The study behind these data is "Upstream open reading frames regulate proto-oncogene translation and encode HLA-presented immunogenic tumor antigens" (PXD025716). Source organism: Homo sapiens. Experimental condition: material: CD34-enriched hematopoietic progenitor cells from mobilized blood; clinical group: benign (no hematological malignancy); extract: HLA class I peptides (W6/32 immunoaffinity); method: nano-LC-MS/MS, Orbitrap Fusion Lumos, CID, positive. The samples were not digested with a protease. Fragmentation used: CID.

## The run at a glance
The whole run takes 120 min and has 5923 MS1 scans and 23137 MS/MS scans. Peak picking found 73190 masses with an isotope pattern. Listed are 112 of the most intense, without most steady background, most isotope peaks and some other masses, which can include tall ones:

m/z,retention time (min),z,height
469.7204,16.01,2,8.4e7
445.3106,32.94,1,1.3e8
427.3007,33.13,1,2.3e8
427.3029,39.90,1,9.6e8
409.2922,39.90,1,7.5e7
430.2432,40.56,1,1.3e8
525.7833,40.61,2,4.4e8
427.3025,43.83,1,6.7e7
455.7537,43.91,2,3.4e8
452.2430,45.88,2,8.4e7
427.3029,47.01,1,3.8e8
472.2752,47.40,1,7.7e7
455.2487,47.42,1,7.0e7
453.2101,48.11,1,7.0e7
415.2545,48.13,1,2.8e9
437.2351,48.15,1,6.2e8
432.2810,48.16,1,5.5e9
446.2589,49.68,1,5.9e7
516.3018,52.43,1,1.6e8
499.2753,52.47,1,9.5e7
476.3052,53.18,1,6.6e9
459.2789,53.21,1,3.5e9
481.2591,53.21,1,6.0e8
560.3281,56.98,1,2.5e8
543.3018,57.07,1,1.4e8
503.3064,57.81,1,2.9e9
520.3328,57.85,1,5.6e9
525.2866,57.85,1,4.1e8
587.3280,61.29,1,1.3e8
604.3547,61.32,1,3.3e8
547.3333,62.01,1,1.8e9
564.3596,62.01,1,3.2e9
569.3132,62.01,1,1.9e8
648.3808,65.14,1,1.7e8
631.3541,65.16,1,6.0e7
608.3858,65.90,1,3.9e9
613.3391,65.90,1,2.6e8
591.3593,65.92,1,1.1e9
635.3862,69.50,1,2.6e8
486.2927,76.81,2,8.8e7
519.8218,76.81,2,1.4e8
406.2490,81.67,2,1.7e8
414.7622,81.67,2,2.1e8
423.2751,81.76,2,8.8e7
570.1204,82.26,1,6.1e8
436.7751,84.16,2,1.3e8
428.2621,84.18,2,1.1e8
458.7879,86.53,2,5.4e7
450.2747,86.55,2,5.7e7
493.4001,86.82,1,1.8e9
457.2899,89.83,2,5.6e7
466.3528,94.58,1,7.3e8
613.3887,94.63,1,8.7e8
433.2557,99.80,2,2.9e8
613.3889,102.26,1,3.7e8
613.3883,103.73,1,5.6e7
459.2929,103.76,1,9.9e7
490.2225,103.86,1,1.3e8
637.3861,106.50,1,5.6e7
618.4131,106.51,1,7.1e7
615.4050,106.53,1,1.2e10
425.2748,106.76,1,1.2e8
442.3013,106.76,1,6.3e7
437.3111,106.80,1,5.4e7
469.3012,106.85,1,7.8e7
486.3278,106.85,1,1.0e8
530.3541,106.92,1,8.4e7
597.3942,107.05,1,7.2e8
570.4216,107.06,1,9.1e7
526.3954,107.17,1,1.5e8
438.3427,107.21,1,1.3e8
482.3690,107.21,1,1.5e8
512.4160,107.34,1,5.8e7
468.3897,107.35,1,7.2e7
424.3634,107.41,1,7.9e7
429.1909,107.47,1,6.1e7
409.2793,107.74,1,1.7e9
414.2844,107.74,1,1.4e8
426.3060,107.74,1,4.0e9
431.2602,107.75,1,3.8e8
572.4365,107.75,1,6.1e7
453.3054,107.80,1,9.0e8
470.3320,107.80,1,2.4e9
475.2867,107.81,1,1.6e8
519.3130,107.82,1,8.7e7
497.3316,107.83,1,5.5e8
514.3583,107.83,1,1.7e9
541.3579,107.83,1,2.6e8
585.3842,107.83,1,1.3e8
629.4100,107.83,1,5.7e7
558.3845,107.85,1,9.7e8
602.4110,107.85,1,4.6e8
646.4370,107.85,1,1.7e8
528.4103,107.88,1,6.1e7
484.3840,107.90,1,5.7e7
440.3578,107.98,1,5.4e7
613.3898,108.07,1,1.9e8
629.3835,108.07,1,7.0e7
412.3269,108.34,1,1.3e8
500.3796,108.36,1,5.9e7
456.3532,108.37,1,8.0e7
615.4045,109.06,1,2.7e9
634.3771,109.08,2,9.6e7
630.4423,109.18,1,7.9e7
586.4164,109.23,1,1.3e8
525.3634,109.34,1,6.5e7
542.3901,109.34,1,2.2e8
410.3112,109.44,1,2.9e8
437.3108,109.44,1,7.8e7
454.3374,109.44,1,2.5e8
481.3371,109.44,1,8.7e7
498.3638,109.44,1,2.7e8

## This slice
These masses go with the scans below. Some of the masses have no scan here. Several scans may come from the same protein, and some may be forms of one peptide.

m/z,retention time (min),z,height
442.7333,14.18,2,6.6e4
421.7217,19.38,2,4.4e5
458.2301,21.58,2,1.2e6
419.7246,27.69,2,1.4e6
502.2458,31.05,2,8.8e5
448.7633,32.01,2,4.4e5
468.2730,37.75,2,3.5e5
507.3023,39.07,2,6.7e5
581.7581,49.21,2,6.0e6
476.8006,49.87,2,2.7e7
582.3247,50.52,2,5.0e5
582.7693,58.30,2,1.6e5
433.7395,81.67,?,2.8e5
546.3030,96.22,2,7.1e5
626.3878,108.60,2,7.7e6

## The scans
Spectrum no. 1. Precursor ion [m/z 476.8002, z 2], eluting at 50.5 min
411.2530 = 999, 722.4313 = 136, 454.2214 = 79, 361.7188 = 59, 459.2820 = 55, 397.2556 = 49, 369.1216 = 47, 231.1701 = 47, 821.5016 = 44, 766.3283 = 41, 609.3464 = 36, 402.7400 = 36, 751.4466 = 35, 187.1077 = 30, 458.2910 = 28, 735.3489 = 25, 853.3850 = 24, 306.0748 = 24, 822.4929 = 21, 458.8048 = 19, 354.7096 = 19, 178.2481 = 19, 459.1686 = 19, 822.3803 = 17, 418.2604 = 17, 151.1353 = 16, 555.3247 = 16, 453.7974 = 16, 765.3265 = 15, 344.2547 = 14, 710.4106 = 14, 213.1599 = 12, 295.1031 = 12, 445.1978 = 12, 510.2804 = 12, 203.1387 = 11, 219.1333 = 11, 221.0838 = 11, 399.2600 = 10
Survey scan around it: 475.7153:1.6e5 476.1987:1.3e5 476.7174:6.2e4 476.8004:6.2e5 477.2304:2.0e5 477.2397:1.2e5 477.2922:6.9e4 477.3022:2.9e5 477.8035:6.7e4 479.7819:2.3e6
Suggested sequence: GRAPQVLVL
Probability: 98%
Next best: n/a
Source protein: Nucleolar RNA helicase 2 (DDX21, Q9NR30)
Annotated peaks: 213.16 is y2-H2O, 231.17 is y2, 344.25 is y3, 361.72 is b7^2+, 402.74 is b8-NH3^2+, 411.25 is b8^2+, 510.28 is b5, 609.35 is b6, 722.43 is b7, 821.50 is b8

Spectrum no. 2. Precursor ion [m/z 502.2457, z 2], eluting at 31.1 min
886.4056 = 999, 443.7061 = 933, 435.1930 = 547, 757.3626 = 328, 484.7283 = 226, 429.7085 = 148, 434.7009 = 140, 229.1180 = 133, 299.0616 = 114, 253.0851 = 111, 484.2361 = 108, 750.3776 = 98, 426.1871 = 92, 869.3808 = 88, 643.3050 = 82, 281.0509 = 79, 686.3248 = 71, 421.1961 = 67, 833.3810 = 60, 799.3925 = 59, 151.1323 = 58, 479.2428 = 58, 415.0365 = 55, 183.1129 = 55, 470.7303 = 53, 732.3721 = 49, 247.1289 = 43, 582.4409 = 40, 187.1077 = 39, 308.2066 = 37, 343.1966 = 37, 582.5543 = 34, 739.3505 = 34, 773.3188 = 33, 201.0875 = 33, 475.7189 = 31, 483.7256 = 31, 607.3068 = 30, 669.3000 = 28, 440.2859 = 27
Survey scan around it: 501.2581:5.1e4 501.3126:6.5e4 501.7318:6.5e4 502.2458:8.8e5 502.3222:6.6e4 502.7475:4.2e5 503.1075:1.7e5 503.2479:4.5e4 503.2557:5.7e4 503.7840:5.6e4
Suggested sequence: GLYHTNAEV
Probability: 99%
Next best: n/a
Source protein: SH2 domain-containing protein 3C (SH2D3C, Q8N5H7)
Annotated peaks: 201.09 is internal AE, 229.12 is y2-H2O, 247.13 is y2, 434.70 is b8-H2O^2+, 435.19 is b8-NH3^2+, 443.71 is b8^2+, 669.30 is b6-NH3, 686.32 is b6, 739.35 is b7-H2O, 757.36 is b7, 833.38 is y7, 869.38 is b8-NH3, 886.41 is b8

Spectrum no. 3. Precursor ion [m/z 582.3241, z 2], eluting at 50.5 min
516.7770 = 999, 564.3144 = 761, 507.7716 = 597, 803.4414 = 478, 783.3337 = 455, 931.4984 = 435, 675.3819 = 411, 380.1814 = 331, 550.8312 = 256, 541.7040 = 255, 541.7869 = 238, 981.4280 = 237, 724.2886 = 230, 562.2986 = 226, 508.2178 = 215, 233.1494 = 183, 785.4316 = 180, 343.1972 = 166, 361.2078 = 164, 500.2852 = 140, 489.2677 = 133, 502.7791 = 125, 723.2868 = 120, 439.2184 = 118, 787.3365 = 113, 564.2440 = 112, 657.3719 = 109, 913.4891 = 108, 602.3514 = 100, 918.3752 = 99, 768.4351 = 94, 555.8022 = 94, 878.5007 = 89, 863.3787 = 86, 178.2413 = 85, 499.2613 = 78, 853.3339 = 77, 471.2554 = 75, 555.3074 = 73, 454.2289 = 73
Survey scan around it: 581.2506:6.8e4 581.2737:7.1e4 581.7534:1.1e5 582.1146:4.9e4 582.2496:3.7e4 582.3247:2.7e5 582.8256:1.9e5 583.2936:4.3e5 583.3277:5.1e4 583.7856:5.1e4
Suggested sequence: ERLYLQQTL
Probability: 99%
Next best: n/a
Source protein: Hypoxia-inducible factor 1-alpha inhibitor (HIF1AN, Q9NWT6)
Annotated peaks: 233.15 is y2, 343.20 is y3-H2O, 361.21 is y3, 471.26 is y4-H2O, 489.27 is y4, 507.77 is b8-H2O^2+, 516.78 is b8^2+, 562.30 is b4, 602.35 is y5, 657.37 is b5-H2O, 675.38 is b5, 785.43 is b6-H2O, 803.44 is b6, 878.50 is y7, 913.49 is b7-H2O, 931.50 is b7

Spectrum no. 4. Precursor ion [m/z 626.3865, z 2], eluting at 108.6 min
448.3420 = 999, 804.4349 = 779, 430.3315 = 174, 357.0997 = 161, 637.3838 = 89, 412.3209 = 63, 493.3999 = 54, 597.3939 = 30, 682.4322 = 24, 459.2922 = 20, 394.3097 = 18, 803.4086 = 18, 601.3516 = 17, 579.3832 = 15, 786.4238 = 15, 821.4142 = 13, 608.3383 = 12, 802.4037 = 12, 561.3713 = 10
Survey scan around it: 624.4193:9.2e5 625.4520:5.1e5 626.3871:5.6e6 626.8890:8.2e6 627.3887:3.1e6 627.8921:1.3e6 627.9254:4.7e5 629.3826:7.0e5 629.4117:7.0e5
Suggested sequence: unassigned

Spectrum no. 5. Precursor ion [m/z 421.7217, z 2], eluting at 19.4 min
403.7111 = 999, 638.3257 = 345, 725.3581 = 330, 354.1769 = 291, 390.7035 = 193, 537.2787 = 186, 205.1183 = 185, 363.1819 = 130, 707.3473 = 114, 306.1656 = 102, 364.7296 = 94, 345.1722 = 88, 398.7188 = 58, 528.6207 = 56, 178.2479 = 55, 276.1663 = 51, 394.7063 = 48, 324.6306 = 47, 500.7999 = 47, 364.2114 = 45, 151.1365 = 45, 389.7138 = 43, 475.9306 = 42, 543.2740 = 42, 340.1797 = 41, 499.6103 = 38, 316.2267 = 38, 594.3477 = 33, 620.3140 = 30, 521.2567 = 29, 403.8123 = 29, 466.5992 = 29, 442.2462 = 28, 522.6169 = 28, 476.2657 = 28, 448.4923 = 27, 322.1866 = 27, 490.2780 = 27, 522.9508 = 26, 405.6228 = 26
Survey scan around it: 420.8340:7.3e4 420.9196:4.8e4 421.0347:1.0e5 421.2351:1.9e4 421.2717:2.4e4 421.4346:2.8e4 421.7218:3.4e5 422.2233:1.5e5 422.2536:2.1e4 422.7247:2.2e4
Suggested sequence: AHISGATSV
Probability: 99%
Next best: n/a
Source protein: Nucleolar RNA helicase 2 (DDX21, Q9NR30)
Annotated peaks: 205.12 is y2, 306.17 is y3, 322.19 is b3, 354.18 is b8-H2O^2+, 363.18 is b8^2+, 521.26 is y6, 537.28 is b6, 620.31 is b7-H2O, 638.33 is b7, 707.35 is b8-H2O, 725.36 is b8

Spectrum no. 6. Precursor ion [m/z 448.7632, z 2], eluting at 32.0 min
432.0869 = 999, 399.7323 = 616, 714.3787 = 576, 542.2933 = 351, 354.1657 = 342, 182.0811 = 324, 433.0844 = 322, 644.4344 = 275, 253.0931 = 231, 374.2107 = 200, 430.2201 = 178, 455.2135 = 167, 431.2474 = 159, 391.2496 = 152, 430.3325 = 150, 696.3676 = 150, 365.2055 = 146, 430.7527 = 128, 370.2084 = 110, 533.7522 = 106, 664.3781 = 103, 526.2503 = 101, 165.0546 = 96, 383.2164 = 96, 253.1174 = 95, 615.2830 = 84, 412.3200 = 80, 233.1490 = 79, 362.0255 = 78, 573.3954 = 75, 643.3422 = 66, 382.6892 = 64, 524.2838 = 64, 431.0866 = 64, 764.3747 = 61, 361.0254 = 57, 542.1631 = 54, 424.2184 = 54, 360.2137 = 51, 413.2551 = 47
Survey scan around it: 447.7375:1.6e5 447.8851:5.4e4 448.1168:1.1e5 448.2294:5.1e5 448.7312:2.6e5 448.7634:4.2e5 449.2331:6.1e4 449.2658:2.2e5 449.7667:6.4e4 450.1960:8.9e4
Suggested sequence: DHAKVLTL
Probability: 99%
Next best: n/a
Source protein: Eukaryotic translation initiation factor 5 (EIF5, P55010)
Annotated peaks: 233.15 is y2, 253.09 is b2, 374.21 is b7-H2O^2+, 383.22 is b7^2+, 391.25 is y7^2+, 573.40 is y5, 644.43 is y6, 664.38 is b6
Probable co-eluting peptide: LAGQATTAY [z=2] - 182.08 is y1, 253.12 is y2, 354.17 is y3, 370.21 is b4, 455.21 is y4, 526.25 is y5, 542.29 is b6, 643.34 is b7, 714.38 is b8

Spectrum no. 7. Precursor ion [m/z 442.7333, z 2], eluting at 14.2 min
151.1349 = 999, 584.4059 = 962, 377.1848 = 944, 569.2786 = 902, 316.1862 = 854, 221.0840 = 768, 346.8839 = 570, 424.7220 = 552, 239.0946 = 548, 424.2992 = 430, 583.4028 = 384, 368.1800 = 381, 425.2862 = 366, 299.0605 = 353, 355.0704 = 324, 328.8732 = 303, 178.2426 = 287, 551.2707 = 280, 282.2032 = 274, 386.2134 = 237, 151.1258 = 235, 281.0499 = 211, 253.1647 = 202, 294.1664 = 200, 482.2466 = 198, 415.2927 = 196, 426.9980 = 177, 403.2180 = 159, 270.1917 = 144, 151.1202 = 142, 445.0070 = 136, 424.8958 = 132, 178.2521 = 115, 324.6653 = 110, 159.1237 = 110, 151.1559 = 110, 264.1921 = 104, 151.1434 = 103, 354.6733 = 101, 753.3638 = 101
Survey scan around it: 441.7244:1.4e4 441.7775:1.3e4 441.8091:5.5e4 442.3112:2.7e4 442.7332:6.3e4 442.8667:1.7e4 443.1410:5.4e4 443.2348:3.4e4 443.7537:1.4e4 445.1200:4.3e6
Suggested sequence: RHSTSPSL
Probability: 99%
Next best: n/a
Source protein: Replication factor C subunit 1 (RFC1, P35251)
Annotated peaks: 294.17 is b2, 316.19 is y3, 324.67 is b6-H2O^2+, 368.18 is b7-H2O^2+, 377.18 is b7^2+, 403.22 is y4, 482.25 is b4, 551.27 is b5-H2O, 569.28 is b5, 753.36 is b7

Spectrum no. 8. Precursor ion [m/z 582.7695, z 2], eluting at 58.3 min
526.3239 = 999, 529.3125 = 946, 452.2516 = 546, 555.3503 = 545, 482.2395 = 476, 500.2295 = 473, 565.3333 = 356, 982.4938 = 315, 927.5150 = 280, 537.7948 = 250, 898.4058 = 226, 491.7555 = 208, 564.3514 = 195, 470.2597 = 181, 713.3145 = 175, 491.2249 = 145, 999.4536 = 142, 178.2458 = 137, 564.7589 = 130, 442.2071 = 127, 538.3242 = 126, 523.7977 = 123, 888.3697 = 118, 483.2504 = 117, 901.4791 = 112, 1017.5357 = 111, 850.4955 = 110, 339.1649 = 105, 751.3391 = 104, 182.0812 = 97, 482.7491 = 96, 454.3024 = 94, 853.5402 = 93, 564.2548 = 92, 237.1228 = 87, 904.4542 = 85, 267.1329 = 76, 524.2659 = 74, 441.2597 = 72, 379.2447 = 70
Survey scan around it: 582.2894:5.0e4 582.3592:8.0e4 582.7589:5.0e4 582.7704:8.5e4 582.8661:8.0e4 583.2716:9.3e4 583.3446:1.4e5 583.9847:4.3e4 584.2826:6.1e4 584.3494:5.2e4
Suggested sequence: NHSLPSDFTF
Probability: 90%
Next best: n/a
Source protein: Serine/threonine-protein kinase 38 (STK38, Q15208)
Annotated peaks: 267.13 is y2, 491.22 is b9-H2O^2+, 500.23 is b9^2+, 713.31 is y6, 751.34 is b7, 898.41 is b8, 999.45 is b9

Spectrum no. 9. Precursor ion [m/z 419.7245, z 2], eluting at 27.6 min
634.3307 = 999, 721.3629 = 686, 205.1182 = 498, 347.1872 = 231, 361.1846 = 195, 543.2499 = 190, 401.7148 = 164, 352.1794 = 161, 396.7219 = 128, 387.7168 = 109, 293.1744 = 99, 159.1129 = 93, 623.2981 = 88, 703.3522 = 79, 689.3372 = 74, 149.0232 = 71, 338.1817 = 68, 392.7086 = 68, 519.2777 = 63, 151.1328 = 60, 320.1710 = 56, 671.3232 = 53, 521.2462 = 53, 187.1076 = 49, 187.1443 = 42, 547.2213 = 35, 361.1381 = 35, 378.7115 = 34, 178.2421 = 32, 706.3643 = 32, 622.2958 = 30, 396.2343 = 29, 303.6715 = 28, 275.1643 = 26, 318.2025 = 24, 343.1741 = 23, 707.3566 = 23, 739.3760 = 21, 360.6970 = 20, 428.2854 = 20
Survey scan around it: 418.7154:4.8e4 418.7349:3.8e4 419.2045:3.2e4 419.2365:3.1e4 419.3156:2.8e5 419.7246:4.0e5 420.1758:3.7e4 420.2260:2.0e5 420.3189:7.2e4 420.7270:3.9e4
Suggested sequence: YRGGSISV
Probability: 95%
Next best: n/a
Source protein: Nucleolar and coiled-body phosphoprotein 1 (NOLC1, Q14978)
Annotated peaks: 187.11 is y2-H2O, 205.12 is y2, 318.20 is y3, 320.17 is b2, 352.18 is b7-H2O^2+, 361.18 is b7^2+, 519.28 is y6, 521.25 is b5, 634.33 is b6, 703.35 is b7-H2O, 721.36 is b7

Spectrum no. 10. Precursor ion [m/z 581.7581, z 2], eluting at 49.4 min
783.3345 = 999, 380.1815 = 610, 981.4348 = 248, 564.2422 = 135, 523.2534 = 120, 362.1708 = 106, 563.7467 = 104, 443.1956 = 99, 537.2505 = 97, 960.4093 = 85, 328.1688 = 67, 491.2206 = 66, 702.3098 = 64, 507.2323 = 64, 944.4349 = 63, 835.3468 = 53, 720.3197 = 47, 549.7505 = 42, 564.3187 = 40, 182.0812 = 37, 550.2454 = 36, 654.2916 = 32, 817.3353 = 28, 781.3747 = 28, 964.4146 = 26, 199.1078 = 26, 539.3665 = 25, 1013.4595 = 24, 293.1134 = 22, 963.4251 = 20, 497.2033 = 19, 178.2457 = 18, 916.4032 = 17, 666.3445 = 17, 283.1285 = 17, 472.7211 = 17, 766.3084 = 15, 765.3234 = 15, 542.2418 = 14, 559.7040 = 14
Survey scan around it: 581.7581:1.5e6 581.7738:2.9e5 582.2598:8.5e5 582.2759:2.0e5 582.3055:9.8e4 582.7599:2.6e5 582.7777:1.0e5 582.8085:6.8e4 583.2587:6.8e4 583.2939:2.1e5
Suggested sequence: MPVDPNEPTY
Probability: 99%
Next best: n/a
Source protein: Inhibitor of growth protein 4 (ING4, Q9UNL4) (or a close relative)
Annotated peaks: 182.08 is y1, 199.11 is internal PT, 283.13 is y2, 328.17 is b3, 362.17 is y3-H2O, 380.18 is y3, 443.20 is b4, 523.25 is internal PVDPN, 654.29 is b6, 702.31 is y6-H2O, 720.32 is y6, 765.32 is b7-H2O, 766.31 is b7-NH3, 783.33 is b7, 817.34 is y7-H2O, 835.35 is y7, 916.40 is y8-H2O, 963.43 is b9-H2O, 964.41 is b9-NH3, 981.43 is b9, 1013.46 is y9-H2O

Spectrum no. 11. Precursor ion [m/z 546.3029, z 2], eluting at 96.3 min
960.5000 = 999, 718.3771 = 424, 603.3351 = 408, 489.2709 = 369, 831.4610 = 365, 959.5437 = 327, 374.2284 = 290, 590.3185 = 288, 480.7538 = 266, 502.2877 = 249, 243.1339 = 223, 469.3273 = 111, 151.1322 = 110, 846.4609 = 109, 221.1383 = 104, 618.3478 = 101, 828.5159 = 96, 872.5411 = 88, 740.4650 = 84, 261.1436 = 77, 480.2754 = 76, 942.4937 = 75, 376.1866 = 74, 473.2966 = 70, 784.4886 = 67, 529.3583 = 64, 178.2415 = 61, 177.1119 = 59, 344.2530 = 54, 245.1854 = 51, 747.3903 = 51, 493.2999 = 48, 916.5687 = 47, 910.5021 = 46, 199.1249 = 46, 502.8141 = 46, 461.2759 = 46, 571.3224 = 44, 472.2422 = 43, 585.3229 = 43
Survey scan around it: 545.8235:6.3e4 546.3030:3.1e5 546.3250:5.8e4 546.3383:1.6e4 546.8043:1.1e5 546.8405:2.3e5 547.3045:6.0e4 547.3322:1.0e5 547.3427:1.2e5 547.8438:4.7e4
Suggested sequence: FLDLTQLEL
Probability: 99%
Next best: n/a
Source protein: Multiple C2 and transmembrane domain-containing protein 1 (MCTP1, Q6DN14)
Annotated peaks: 243.13 is y2-H2O, 261.14 is y2, 374.23 is y3, 376.19 is b3, 461.28 is a4, 472.24 is internal TQLE, 489.27 is b4, 502.29 is y4, 585.32 is y5-H2O, 590.32 is b5, 603.34 is y5, 718.38 is b6, 831.46 is b7, 942.49 is b8-H2O, 960.50 is b8

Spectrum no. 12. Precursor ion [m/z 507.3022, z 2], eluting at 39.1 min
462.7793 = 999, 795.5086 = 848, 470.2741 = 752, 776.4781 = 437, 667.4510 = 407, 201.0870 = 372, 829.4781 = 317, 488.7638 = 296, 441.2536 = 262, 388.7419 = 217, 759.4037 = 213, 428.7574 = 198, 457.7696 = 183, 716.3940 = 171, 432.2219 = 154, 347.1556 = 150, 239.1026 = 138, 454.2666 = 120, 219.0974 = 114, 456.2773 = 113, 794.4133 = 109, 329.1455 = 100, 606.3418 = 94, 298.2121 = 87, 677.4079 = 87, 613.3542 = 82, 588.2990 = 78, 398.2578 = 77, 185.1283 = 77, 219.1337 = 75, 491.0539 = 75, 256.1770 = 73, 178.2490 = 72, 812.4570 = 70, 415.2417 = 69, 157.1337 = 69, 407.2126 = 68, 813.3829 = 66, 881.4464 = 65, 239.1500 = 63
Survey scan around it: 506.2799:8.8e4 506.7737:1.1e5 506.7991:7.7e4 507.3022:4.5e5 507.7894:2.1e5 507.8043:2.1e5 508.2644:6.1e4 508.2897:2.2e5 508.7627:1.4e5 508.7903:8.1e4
Suggested sequence: ALLKQIQEA
Probability: 99%
Next best: n/a
Source protein: Inhibitor of growth protein 4 (ING4, Q9UNL4)
Annotated peaks: 157.13 is a2, 185.13 is b2, 201.09 is y2-H2O, 219.10 is y2, 298.21 is b3, 329.15 is y3-H2O, 347.16 is y3, 398.26 is b7^2+, 415.24 is y7^2+, 454.27 is b8-NH3^2+, 462.78 is b8^2+, 588.30 is y5, 667.45 is b6, 716.39 is y6, 795.51 is b7, 812.46 is y7-NH3, 829.48 is y7

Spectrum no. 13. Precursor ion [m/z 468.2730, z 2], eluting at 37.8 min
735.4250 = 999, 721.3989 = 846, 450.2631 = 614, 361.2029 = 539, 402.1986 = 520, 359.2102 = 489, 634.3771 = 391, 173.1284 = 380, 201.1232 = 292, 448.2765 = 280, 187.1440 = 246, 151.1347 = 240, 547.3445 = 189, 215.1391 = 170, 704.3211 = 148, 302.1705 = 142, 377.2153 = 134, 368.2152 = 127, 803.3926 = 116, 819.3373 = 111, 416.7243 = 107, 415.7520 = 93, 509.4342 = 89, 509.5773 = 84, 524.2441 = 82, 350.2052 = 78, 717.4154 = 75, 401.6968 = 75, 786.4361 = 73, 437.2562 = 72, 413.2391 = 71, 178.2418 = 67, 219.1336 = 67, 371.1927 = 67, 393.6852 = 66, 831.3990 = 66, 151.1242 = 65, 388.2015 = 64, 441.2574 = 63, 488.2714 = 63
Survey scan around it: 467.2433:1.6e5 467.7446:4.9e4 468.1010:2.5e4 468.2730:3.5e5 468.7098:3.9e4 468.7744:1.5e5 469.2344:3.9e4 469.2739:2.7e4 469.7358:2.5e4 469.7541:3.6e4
Suggested sequence: SLTSVKTSL
Probability: 99%
Next best: n/a
Source protein: Prominin-1 (PROM1, O43490)
Annotated peaks: 173.13 is a2, 187.14 is internal LT-CO, 201.12 is b2, 215.14 is internal LT, 219.13 is y2, 302.17 is b3, 350.21 is b7-H2O^2+, 359.21 is b7^2+, 368.22 is y7^2+, 371.19 is b4-H2O, 415.75 is y8-H2O^2+, 448.28 is y4, 488.27 is b5, 547.34 is y5, 634.38 is y6, 717.42 is b7, 735.43 is y7, 786.44 is b8-H2O

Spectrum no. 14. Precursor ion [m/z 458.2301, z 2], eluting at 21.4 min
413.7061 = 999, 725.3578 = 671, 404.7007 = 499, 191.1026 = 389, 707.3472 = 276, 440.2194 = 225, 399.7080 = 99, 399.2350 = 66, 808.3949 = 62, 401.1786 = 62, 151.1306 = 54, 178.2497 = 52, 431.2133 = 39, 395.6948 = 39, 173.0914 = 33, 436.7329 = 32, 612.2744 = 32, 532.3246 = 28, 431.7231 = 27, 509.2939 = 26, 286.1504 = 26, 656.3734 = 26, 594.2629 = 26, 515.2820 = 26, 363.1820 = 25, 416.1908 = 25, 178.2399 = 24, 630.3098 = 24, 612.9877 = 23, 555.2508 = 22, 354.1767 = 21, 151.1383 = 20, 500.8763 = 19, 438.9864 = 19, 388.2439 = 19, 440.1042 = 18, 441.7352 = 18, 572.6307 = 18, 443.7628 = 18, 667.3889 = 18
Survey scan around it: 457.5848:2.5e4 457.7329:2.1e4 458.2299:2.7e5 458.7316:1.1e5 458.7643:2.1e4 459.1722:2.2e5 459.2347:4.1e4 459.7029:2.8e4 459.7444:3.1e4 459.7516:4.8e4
Suggested sequence: ERDPGGITA
Probability: 99%
Next best: n/a
Source protein: B-cell CLL/lymphoma 7 protein family member C (BCL7C, Q8WUZ0)
Annotated peaks: 173.09 is y2-H2O, 191.10 is y2, 286.15 is b2, 354.18 is b7-H2O^2+, 363.18 is b7^2+, 401.18 is b3, 404.70 is b8-H2O^2+, 413.71 is b8^2+, 515.28 is y6, 555.25 is b5, 594.26 is b6-H2O, 612.27 is b6, 630.31 is y7, 707.35 is b7-H2O, 725.36 is b7, 808.39 is b8-H2O

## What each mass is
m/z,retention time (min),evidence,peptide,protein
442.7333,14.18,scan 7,RHSTSPSL,RFC1
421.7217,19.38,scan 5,AHISGATSV,DDX21
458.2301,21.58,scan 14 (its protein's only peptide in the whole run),ERDPGGITA,BCL7C (rests on one peptide)
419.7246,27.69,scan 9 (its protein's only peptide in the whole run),YRGGSISV,NOLC1 (rests on one peptide)
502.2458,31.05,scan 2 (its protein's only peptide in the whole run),GLYHTNAEV,SH2D3C (rests on one peptide)
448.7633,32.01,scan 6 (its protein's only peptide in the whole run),DHAKVLTL,EIF5 (rests on one peptide)
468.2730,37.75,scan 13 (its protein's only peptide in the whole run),SLTSVKTSL,PROM1 (rests on one peptide)
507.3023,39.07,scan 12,ALLKQIQEA,ING4
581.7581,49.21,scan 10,MPVDPNEPTY,ING4 (or a close relative)
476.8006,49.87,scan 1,GRAPQVLVL,DDX21
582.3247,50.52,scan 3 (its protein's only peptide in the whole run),ERLYLQQTL,HIF1AN (rests on one peptide)
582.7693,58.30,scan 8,NHSLPSDFTF,STK38
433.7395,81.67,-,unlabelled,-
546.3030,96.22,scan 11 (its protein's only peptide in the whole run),FLDLTQLEL,MCTP1 (rests on one peptide)
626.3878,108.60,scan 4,unlabelled,-

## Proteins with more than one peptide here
- Scans 1 and 5: 2 peptides of Nucleolar RNA helicase 2 (DDX21, Q9NR30). These scans cover residues 258-266 and 616-624 of its 783 residues.
- Scans 10 and 12: 2 peptides of Inhibitor of growth protein 4 (ING4, Q9UNL4). These scans cover residues 63-71 and 189-198 of its 249 residues. 1 of the peptides could also come from a close relative.